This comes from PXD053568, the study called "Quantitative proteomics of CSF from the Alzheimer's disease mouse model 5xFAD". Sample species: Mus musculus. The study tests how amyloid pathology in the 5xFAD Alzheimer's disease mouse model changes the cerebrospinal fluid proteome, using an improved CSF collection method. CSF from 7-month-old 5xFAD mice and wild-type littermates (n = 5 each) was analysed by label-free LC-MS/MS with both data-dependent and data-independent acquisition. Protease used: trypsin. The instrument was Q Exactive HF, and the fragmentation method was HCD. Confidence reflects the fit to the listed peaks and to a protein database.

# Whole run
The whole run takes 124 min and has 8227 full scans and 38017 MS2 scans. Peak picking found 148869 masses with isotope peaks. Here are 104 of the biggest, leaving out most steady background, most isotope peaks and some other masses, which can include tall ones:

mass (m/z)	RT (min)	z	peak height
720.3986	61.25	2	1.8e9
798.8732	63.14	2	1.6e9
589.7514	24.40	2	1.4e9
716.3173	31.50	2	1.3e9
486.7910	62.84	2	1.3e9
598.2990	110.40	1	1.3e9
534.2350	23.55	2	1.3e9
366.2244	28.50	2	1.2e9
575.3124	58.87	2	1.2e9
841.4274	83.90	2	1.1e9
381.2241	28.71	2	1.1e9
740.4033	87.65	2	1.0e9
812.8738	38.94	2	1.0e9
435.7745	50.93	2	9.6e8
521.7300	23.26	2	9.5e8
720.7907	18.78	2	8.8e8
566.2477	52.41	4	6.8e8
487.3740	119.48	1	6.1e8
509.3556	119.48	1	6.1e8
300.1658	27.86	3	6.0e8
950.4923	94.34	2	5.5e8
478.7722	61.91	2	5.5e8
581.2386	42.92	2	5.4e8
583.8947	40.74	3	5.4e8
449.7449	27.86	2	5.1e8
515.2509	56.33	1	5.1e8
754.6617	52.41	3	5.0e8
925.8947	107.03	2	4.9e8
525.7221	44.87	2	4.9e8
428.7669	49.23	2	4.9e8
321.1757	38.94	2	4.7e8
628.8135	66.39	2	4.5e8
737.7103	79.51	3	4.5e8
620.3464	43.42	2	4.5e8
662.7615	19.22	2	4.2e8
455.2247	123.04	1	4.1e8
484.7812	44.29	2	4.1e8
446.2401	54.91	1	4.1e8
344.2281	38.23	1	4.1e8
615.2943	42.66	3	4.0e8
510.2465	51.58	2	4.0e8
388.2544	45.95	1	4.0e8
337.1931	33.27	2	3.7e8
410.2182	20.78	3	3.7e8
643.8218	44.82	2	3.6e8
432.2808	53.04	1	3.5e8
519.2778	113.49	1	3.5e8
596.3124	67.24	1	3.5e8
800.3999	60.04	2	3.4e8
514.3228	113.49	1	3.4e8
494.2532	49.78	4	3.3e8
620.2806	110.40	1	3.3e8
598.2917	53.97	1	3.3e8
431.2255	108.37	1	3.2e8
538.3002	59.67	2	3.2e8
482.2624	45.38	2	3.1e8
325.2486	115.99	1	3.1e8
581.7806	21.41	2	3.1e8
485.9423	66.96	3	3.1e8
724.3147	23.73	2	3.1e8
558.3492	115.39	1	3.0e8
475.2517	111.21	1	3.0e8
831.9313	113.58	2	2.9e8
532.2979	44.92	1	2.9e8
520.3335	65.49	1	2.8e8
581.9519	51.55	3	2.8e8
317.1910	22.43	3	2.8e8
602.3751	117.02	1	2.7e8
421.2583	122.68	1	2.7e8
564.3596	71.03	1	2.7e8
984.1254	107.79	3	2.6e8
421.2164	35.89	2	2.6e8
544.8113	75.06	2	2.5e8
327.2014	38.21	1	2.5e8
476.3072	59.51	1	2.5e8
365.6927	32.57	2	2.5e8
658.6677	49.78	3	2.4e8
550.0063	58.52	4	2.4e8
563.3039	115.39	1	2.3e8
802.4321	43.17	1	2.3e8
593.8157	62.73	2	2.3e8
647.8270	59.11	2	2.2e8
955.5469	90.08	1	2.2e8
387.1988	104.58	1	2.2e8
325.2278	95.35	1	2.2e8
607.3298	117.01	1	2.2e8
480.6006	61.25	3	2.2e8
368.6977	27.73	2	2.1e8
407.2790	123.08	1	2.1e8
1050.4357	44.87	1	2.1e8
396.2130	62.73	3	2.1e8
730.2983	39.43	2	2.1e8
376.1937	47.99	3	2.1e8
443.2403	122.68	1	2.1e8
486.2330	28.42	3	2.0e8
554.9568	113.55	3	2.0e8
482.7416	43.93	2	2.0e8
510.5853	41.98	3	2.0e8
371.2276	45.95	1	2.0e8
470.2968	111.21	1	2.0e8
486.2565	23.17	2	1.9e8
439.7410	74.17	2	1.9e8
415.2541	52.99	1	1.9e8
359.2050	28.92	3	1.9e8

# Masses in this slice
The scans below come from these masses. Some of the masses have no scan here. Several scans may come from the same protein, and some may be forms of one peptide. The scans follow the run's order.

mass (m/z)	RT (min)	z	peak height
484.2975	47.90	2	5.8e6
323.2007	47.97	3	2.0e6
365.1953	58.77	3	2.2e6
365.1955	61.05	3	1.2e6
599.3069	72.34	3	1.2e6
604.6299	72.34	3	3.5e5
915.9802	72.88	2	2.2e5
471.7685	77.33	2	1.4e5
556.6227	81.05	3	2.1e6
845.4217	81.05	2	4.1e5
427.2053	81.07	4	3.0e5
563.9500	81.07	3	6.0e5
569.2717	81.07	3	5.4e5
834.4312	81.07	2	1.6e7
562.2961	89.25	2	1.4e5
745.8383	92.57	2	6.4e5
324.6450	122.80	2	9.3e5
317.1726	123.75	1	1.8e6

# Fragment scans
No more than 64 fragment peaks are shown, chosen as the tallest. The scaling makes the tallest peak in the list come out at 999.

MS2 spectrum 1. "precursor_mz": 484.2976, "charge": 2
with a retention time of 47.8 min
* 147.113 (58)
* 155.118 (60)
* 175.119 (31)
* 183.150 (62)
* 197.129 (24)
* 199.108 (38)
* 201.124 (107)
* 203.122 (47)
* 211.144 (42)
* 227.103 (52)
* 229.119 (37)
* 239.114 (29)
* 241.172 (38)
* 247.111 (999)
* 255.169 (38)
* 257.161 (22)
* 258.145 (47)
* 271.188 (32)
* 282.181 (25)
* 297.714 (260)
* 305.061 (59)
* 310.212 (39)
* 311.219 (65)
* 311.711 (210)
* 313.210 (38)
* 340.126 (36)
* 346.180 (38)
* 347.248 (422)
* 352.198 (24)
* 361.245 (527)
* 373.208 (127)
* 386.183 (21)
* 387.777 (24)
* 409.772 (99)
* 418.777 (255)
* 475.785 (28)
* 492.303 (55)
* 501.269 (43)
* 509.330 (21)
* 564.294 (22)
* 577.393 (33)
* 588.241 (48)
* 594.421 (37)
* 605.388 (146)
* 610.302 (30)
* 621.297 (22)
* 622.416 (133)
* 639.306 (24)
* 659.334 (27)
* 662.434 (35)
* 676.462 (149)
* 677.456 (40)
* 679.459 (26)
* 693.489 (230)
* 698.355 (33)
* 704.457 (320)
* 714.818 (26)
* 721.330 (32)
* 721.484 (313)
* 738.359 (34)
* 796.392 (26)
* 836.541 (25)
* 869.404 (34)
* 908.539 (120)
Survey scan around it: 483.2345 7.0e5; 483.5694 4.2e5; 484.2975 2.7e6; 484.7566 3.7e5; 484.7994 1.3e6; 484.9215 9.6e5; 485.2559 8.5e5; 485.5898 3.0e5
Putative IDs:
1. RRPVIVPM (prob. 0.95)
Source protein: Serine protease inhibitor A3N (Serpina3n, Q91WP6)
Peak labels:
247.111	y2
361.245	b6^2
704.457	b6-17
721.484	b6
693.489	a6
311.711	b5^2
605.388	b5-17
622.416	b5
409.772	b7^2
492.303	b4-17
310.212	PVI internal
313.210	b2
255.169	b4^2
346.180	y3
594.421	a5
475.785	p-17^2
197.129	PV internal
509.330	b4

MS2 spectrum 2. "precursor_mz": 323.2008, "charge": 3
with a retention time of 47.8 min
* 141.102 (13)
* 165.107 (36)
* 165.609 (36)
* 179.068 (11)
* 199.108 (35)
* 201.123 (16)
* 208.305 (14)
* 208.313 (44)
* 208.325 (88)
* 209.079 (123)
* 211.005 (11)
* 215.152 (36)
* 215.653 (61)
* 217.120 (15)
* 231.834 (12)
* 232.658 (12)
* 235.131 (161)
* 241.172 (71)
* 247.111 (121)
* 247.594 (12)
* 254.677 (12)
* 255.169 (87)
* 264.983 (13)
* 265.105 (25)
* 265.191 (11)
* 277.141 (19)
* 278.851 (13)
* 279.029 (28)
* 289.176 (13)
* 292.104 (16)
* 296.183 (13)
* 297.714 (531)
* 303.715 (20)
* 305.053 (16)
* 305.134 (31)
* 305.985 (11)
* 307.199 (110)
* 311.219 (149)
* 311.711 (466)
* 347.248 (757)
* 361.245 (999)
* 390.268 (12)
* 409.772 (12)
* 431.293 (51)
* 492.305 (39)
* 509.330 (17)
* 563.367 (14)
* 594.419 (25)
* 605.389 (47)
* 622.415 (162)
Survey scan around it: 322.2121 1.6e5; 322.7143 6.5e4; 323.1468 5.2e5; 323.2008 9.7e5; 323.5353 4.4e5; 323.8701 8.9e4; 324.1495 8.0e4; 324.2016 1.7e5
The same neutral mass as scan 1, at another charge and at about the same time. The peaks in common include that scan's b4, b4^2, b5, b5^2, b6^2, b7^2 and y2.
Putative IDs:
1. RRPVIVPM (prob. 0.95)
Source protein: Serine protease inhibitor A3N (Serpina3n, Q91WP6)
Peak labels:
361.245	b6^2
311.711	b5^2
622.415	b5
247.111	y2
255.169	b4^2
605.389	b5-17
492.305	b4-17
594.419	a5
509.330	b4
296.183	b2-17
409.772	b7^2

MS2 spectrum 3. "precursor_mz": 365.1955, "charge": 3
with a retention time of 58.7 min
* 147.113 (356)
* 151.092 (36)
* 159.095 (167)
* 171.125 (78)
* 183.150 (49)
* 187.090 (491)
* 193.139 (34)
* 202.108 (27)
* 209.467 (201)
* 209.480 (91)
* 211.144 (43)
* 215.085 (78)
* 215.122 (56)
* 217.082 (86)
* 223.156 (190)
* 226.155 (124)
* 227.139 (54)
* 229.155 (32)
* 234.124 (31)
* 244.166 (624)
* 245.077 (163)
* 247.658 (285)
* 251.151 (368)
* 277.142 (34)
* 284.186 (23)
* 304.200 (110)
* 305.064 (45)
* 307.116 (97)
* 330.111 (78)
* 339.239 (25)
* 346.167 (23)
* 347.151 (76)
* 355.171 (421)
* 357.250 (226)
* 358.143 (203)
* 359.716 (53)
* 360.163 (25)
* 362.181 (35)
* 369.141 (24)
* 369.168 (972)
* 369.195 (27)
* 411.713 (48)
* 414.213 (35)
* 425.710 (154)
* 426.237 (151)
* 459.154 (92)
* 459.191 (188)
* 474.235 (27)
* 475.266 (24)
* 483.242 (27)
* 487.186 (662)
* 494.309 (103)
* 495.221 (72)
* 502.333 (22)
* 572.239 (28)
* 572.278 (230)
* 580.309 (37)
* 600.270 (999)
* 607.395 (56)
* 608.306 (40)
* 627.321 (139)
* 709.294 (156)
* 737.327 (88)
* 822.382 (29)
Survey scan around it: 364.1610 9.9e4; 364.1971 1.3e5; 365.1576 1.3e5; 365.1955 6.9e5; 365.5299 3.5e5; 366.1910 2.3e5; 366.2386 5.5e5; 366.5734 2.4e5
Putative IDs:
1. M[+15.9949]IDE[-18.0106]LHLPK (prob. 0.50)
2. M[+15.9949]ID[-18.0106]ELHLPK (prob. 0.35)
The site of the modification is ambiguous.
Source protein: Serine protease inhibitor A3N (Serpina3n, Q91WP6)
Peak labels (first sequence):
600.270	b5
369.168	b6^2
487.186	b4
244.166	y2
251.151	LH internal
147.113	y1
247.658	y4^2
572.278	a5
357.250	y3
358.143	b3-18
223.156	LH-28 internal
459.191	a4
425.710	b7^2
226.155	y2-18
304.200	y5^2
494.309	y4
737.327	b6
607.395	y5
227.139	y2-17
359.716	y6^2
183.150	LP-28 internal
211.144	LP internal
362.181	E[-18.0106]LH internal
474.235	b8^2
339.239	y3-18
360.163	b6-18^2
475.266	E[-18.0106]LHL internal

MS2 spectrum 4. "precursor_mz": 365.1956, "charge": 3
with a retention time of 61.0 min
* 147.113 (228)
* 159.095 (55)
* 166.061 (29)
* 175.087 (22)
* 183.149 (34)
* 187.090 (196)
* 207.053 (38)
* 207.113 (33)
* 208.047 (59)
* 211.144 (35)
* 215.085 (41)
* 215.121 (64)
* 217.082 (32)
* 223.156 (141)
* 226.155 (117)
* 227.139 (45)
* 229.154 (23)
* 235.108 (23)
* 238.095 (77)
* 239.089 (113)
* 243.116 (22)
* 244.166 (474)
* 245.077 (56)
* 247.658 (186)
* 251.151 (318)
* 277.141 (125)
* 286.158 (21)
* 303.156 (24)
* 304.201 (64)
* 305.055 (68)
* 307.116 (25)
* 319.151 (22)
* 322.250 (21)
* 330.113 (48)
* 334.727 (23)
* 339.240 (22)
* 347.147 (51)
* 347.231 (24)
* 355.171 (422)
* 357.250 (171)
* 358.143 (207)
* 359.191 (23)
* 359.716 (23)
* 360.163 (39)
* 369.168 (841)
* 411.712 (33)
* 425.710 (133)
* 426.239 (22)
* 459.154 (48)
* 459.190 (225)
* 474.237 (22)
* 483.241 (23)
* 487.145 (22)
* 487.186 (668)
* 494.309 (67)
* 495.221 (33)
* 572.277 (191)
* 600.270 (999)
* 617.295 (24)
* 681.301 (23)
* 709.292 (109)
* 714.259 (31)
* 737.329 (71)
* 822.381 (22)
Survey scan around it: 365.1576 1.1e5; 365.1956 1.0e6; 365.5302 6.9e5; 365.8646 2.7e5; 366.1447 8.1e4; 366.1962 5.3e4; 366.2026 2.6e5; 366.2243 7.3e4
Putative IDs:
1. M[+15.9949]ID[-18.0106]ELHLPK (prob. 0.35)
2. M[+15.9949]IDE[-18.0106]LHLPK (prob. 0.35)
The site of the modification is ambiguous.
Source protein: Serine protease inhibitor A3N (Serpina3n, Q91WP6), if the peptide is right
Peak labels (first sequence):
600.270	b5
369.168	b6^2
487.186	b4
244.166	y2
251.151	LH internal
147.113	y1
459.190	a4
358.143	b3
572.277	a5
247.658	y4^2
357.250	y3
223.156	LH-28 internal
425.710	b7^2
226.155	y2-18
737.329	b6
494.309	y4
304.201	y5^2
227.139	y2-17
360.163	b6-18^2
211.144	LP internal
183.149	LP-28 internal
359.191	p-18^3
359.716	y6-18^2
339.240	y3-18
243.116	b2-18
474.237	b8^2

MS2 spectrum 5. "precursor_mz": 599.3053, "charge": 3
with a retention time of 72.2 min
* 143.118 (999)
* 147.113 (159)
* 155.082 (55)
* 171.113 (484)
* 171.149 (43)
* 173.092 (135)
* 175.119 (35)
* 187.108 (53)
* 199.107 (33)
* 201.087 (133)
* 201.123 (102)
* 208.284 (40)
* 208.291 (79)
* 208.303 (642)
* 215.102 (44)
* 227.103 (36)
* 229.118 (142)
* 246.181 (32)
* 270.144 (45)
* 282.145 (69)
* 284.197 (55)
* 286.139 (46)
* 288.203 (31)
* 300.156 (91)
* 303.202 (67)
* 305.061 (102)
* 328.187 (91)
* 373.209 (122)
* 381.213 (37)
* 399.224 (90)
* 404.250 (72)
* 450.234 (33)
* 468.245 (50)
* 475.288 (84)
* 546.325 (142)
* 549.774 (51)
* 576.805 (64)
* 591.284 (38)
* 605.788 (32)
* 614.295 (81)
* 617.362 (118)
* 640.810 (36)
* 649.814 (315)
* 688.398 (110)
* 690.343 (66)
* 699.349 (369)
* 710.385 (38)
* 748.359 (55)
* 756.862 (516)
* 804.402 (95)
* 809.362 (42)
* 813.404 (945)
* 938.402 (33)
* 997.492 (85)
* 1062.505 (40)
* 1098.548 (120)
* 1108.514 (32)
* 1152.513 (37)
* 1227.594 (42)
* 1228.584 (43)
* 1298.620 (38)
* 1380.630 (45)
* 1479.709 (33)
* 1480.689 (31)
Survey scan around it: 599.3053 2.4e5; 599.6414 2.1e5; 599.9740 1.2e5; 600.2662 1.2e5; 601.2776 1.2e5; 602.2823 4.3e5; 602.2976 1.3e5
Putative IDs:
1. AVLDVAETGTEAAAATGVK with a sodium ion in place of a proton (+21.982 Da); the site is not settled (prob. 0.90)
Source protein: Serine protease inhibitor A3N (Serpina3n, Q91WP6)
Peak labels:
143.118	a2
813.404	y17^2
756.862	y16^2
171.113	b2
699.349	y15^2
649.814	y14^2
147.113	y1
546.325	y6
229.118	LD internal
173.092	AT internal
201.087	AE internal
1098.548	y12
617.362	y7
688.398	y8
201.123	LD-28 internal
804.402	y17-18^2
300.156	VAE internal
328.187	VLD internal
399.224	b4
997.492	y11
475.288	y5
614.295	y13^2
404.250	y4
282.145	VAE-18 internal
303.202	y3
690.343	y15-18^2
155.082	AT-18 internal
284.197	b3
187.108	DV-28 internal
549.774	y12^2
286.139	DVA internal
215.102	DV internal
1227.594	y13
1298.620	y14
381.213	b4-18
640.810	y14-18^2
1108.514	b11
246.181	y2
605.788	y13-17^2

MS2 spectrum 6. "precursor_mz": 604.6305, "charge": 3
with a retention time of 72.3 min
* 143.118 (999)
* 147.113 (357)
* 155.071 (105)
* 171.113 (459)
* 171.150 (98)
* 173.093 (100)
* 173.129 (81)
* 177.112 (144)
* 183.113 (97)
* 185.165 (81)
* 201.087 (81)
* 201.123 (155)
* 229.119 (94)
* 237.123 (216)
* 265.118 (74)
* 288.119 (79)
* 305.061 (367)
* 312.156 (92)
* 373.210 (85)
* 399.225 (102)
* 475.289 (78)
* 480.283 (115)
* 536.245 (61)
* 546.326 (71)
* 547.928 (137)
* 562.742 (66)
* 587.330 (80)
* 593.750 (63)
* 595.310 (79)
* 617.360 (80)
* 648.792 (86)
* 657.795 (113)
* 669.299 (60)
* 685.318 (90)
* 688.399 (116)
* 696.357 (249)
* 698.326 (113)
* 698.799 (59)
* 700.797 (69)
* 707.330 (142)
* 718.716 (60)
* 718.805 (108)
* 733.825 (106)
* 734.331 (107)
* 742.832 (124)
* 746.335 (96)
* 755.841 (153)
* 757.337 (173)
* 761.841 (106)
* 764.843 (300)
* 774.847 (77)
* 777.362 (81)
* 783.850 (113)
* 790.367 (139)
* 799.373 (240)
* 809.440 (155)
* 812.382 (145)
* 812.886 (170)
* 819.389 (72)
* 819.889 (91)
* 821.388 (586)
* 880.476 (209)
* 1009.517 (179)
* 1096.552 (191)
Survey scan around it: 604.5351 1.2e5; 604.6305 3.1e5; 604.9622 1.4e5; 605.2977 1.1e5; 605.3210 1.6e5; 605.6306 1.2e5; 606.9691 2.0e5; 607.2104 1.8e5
Relative to scan 5, this peptide measures about 15.98 Da heavier. The peaks in common include that scan's b2, b4, y1, y5, y6, y7 and y8. Moved by the same mass, divided by the ion's charge: that scan's y14^2 to 657.795, y15^2 to 707.330, y16^2 to 764.843, y17^2 to 821.388.
Putative IDs:
1. AVLDVAETGTEAAAATGVK and a calcium ion in place of two protons (+37.947 Da), position not fixed by the fragments (prob. 0.90)
Source protein: Serine protease inhibitor A3N (Serpina3n, Q91WP6)
Peak labels:
143.118	a2
821.388	y17^2
171.113	b2
147.113	y1
764.843	y16^2
812.886	y17-18^2 isotope
201.123	LD-28 internal
755.841	y16-18^2
812.382	y17-18^2
707.330	y15^2
547.928	y17^3
688.399	y8
480.283	b5-18
657.795	y14^2
698.326	y15-18^2
399.225	b4
173.093	AT internal
229.119	LD internal
648.792	y14-18^2
201.087	EA internal
617.360	y7
288.119	GTE internal
475.289	y5
546.326	y6

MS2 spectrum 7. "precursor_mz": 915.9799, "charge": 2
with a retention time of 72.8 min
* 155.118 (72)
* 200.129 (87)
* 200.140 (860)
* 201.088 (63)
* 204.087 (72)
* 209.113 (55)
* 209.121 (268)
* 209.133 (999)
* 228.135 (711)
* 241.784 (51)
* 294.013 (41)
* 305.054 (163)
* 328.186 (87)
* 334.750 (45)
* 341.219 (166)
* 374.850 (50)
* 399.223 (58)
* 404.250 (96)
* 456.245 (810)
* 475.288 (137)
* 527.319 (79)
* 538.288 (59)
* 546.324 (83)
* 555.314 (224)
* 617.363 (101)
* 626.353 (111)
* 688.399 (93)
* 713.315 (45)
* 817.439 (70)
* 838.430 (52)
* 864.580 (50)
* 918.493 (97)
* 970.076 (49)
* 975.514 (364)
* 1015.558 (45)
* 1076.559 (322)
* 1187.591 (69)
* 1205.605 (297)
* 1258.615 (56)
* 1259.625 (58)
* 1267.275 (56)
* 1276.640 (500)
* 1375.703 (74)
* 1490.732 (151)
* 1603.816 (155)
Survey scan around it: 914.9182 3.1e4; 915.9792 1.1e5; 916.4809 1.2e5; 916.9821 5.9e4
Relative to scan 6, the neutral mass is about 19.08 Da heavier. Shared peaks include that scan's y5, y6, y7 and y8.
Putative IDs:
1. [+57.0215]-AVLDVAETGTEAAAATGVK (prob. 0.65)
Source protein: Serine protease inhibitor A3N (Serpina3n, Q91WP6), if the peptide is right
Peak labels:
200.140	a2
456.245	b4
228.135	b2
1276.640	y14
975.514	y11
1076.559	y12
1205.605	y13
555.314	b5
341.219	b3
1603.816	y17
1490.732	y16
475.288	y5
626.353	b6
617.363	y7
918.493	y10
404.250	y4
688.399	y8
328.186	VLD internal
546.324	y6
527.319	a5
1375.703	y15
817.439	y9
1187.591	y13-18
201.088	AE internal
1259.625	y14-17
399.223	LDVA internal
838.430	b8-18

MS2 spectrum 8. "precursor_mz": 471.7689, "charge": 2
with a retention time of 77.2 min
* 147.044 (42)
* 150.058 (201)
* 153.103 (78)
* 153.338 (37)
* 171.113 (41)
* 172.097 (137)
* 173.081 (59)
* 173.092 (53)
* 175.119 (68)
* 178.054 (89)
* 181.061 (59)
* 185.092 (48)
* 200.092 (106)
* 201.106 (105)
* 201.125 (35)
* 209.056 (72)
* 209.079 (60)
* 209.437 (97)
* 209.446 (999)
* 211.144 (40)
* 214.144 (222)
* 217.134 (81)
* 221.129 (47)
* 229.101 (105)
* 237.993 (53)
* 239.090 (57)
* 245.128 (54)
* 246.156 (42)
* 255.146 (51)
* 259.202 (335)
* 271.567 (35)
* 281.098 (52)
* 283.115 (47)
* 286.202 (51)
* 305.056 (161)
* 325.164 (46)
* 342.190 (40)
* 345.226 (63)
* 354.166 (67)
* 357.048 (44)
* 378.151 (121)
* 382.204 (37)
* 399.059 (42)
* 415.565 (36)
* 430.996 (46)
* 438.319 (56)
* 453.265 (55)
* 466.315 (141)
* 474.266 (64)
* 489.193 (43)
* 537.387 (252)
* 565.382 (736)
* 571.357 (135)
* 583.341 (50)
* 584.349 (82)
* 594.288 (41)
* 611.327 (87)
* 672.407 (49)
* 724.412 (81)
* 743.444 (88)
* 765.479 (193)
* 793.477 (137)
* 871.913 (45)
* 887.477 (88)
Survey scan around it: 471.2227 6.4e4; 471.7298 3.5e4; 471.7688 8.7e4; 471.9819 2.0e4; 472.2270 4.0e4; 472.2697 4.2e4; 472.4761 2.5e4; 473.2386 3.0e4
Putative IDs:
1. RPVIVPMM (prob. 0.95)
Source protein: Serine protease inhibitor A3N (Serpina3n, Q91WP6)
Peak labels:
565.382	b5
537.387	a5
150.058	y1
765.479	a7
466.315	b4
793.477	b7
378.151	y3
438.319	a4
281.098	y2

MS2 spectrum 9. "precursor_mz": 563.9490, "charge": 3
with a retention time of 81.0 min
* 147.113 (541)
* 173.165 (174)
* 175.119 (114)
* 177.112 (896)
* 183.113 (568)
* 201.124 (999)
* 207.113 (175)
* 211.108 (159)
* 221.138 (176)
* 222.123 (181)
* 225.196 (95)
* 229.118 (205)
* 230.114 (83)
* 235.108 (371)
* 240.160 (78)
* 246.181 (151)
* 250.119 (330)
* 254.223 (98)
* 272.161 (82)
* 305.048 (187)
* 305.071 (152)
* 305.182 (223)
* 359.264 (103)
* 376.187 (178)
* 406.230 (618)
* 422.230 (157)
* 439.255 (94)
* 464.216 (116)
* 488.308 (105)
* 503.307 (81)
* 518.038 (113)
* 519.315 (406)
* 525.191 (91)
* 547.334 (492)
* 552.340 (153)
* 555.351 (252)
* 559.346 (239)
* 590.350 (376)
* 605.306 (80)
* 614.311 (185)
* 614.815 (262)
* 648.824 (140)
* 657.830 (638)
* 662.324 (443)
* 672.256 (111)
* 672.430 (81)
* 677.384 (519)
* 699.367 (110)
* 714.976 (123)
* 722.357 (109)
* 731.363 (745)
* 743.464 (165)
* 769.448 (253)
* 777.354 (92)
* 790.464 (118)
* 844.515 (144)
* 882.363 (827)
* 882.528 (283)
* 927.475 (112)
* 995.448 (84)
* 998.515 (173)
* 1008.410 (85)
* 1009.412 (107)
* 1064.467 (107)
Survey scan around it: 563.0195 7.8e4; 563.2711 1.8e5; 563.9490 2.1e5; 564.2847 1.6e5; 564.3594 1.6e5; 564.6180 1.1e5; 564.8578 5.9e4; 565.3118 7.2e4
Putative IDs:
1. EVFSTQADLSAITGTK plus a sodium ion in place of a proton (+21.982 Da), site not determined (prob. 0.90)
Source protein: Serine protease inhibitor A3N (Serpina3n, Q91WP6) (or a close relative)
Peak labels:
201.124	a2
882.363	b8-18
731.363	y14^2
657.830	y13^2
406.230	y4
147.113	y1
677.384	y7
519.315	y5
590.350	y6
235.108	FS internal
614.815	y12^2 isotope
305.182	y3
229.118	b2
614.311	y12^2
376.187	b3
207.113	FS-28 internal
998.515	y10
211.108	b2-18
648.824	y13-18^2
790.464	y8
464.216	FSTQ internal
927.475	y9
722.357	y14-18^2
995.448	b9-18
230.114	TQ internal
272.161	LSA internal
605.306	y12-18^2

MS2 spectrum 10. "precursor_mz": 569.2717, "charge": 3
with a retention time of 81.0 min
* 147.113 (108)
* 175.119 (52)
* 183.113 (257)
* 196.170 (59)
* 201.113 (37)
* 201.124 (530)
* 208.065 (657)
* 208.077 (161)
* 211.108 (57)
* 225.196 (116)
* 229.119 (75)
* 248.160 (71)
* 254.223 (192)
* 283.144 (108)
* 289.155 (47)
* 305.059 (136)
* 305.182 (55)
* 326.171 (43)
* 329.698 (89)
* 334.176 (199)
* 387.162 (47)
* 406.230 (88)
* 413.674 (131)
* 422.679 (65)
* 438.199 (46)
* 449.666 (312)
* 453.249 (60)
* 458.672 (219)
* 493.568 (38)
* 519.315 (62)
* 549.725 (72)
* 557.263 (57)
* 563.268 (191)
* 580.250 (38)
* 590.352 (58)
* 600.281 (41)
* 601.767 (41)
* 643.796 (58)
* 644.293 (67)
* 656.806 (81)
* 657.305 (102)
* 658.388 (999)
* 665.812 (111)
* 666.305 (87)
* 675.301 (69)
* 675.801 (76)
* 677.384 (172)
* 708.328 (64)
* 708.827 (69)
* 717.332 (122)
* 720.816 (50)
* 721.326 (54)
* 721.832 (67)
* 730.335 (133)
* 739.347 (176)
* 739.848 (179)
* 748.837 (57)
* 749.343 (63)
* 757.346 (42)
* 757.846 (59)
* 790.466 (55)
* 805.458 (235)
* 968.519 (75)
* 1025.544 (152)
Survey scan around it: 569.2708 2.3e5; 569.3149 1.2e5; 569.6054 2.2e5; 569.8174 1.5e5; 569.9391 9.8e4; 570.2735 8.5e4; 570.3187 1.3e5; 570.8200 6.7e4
Relative to scan 9, the neutral mass is about 15.97 Da heavier. Recurring here: that scan's b2, y1, y3, y4, y5, y6, y7 and y8. Shifted by that mass, divided by the ion's charge: that scan's y13^2 to 665.812, y14^2 to 739.347.
Putative IDs:
1. EVFSTQADLSAITGTK with a calcium ion in place of two protons (+37.947 Da) (unlocalised) (prob. 0.90)
Source protein: Serine protease inhibitor A3N (Serpina3n, Q91WP6) (or a close relative)
Peak labels:
201.124	a2
334.176	VFS internal
563.268	p-18^3
739.848	y14^2 isotope
739.347	y14^2
677.384	y7
730.335	y14-18^2
665.812	y13^2
147.113	y1
657.305	y13-17^2
406.230	y4
656.806	y13-18^2
229.119	b2
248.160	y2
675.301	b6-17
519.315	y5
590.352	y6
211.108	b2-18
790.466	y8
305.182	y3

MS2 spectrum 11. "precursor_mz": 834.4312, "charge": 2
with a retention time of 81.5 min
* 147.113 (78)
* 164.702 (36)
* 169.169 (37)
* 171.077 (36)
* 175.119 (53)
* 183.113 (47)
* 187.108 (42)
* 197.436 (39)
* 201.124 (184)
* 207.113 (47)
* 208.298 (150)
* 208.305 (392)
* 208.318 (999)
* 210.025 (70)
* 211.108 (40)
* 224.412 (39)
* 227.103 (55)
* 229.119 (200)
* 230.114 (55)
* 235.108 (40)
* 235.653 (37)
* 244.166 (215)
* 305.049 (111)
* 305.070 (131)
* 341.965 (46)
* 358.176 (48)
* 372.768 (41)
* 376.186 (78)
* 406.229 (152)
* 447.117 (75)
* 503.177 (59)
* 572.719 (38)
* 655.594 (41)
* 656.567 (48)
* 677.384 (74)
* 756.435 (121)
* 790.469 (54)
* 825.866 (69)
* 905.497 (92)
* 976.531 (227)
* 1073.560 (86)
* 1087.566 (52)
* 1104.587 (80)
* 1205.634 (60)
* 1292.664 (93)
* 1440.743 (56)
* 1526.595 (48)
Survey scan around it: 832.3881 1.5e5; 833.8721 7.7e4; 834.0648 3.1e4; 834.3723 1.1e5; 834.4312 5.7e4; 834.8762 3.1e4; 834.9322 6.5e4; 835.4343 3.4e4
Compared with scan 9, this peptide measures about 21.98 Da lighter. The peaks in common include that scan's b2, b3, y1, y4, y7 and y8. Moved by the same mass: scan 9's y9 to 905.497, y10 to 976.531.
Putative IDs:
1. EVFSTQADLSAITGTK (prob. 0.99)
Source protein: Serine protease inhibitor A3N (Serpina3n, Q91WP6) (or a close relative)
Peak labels:
976.531	y10
229.119	b2
201.124	a2
406.229	y4
1292.664	y13
905.497	y9
1104.587	y11
147.113	y1
376.186	b3
677.384	y7
1205.634	y12
790.469	y8
1087.566	y11-17
358.176	b3-18
211.108	b2-18

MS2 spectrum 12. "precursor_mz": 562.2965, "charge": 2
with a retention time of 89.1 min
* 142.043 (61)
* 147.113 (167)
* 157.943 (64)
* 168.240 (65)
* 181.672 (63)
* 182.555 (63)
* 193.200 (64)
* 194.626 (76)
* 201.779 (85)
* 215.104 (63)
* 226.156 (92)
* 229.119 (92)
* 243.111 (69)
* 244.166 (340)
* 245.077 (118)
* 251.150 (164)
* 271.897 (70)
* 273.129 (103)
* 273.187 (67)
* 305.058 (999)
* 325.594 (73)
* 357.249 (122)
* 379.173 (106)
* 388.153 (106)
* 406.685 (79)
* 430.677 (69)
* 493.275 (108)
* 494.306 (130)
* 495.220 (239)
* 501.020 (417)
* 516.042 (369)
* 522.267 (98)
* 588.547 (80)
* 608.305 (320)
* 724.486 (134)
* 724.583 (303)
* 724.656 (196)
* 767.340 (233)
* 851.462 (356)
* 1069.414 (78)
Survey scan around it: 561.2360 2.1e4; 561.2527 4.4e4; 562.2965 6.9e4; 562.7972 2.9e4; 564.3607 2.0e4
Putative IDs:
1. [+27.9949]-MIDELHLPK (prob. 0.75)
Source protein: Serine protease inhibitor A3N (Serpina3n, Q91WP6), if the peptide is right
Peak labels:
851.462	y7
244.166	y2
495.220	DELH internal
767.340	b6
147.113	y1
494.306	y4
357.249	y3
493.275	ELHL internal
388.153	b3
273.129	b2
226.156	y2-18

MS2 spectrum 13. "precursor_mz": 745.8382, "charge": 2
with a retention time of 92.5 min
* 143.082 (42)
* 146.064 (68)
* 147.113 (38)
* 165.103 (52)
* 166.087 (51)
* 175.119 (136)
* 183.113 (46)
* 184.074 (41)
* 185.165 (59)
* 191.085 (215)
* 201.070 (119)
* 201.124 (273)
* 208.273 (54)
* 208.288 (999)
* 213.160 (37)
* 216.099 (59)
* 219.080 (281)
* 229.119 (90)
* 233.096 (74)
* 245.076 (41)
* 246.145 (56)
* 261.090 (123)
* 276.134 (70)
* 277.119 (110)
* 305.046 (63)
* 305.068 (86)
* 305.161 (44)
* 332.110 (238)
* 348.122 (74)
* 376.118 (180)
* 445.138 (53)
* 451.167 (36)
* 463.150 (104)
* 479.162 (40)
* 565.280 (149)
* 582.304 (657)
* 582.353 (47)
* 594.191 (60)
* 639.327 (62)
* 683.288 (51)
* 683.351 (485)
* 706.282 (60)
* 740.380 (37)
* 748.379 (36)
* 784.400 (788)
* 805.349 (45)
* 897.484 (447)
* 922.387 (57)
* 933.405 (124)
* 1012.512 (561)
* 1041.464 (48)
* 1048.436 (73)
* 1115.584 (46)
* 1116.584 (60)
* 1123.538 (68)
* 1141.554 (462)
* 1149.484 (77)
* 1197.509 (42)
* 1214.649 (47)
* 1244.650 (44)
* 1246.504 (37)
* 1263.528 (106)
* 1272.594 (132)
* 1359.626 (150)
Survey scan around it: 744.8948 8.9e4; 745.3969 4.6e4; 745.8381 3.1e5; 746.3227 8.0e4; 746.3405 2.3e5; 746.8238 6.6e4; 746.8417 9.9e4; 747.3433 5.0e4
Putative IDs:
1. MSMEDLTTPYFR (prob. 0.99)
Source protein: Serine protease inhibitor A3N (Serpina3n, Q91WP6)
Peak labels:
784.400	y6
582.304	y4
1012.512	y8
683.351	y5
1141.554	y9
897.484	y7
219.080	b2
201.124	DL-28 internal
332.110	b3-18
191.085	a2
376.118	MED internal
1359.626	y11
565.280	y4-17
175.119	y1
1272.594	y10
261.090	ME internal
201.070	b2-18
463.150	SMED internal
229.119	DL internal
233.096	ME-28 internal
348.122	SME internal
1123.538	y9-18
594.191	b5
305.161	y2-17
245.076	ED internal
479.162	b4
451.167	a4

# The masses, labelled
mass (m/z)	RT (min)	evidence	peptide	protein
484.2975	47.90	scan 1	RRPVIVPM	Serpina3n
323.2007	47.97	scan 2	RRPVIVPM	Serpina3n
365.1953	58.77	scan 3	M[+15.9949]IDE[-18.0106]LHLPK (site uncertain)	Serpina3n
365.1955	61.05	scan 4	M[+15.9949]ID[-18.0106]ELHLPK (only a guess)	Serpina3n, if the peptide is right
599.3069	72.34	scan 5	AVLDVAETGTEAAAATGVK + a sodium ion in place of a proton (+21.982 Da) (site open)	Serpina3n
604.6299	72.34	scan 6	AVLDVAETGTEAAAATGVK, carrying a calcium ion in place of two protons (+37.947 Da) at an undetermined site	Serpina3n
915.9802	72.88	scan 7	[+57.0215]-AVLDVAETGTEAAAATGVK (uncertain)	Serpina3n, if the peptide is right
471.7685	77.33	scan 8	RPVIVPMM	Serpina3n
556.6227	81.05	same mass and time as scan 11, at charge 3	EVFSTQADLSAITGTK	Serpina3n (or a close relative)
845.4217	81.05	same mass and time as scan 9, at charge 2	EVFSTQADLSAITGTK plus a sodium ion in place of a proton (+21.982 Da), site not determined	Serpina3n (or a close relative)
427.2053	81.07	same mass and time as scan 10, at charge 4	EVFSTQADLSAITGTK plus a calcium ion in place of two protons (+37.947 Da), site not determined	Serpina3n (or a close relative)
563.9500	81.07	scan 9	EVFSTQADLSAITGTK + a sodium ion in place of a proton (+21.982 Da) (site open)	Serpina3n (or a close relative)
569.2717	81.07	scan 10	EVFSTQADLSAITGTK, carrying a calcium ion in place of two protons (+37.947 Da) at an undetermined site	Serpina3n (or a close relative)
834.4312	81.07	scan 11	EVFSTQADLSAITGTK	Serpina3n (or a close relative)
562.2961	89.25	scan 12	[+27.9949]-MIDELHLPK (uncertain)	Serpina3n, if the peptide is right
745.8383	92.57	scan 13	MSMEDLTTPYFR	Serpina3n
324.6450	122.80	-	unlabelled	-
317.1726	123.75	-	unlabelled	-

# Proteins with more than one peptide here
- Scans 1, 2, 3, 5, 6, 8, 9, 10, 11 and 13: 6 peptides of Serine protease inhibitor A3N (Serpina3n, Q91WP6). These scans cover residues 234-253, 305-313, 333-348 and 359-377 of its 418 residues. 1 of the peptides could also come from a close relative. Scans 4, 7 and 12 may belong here too.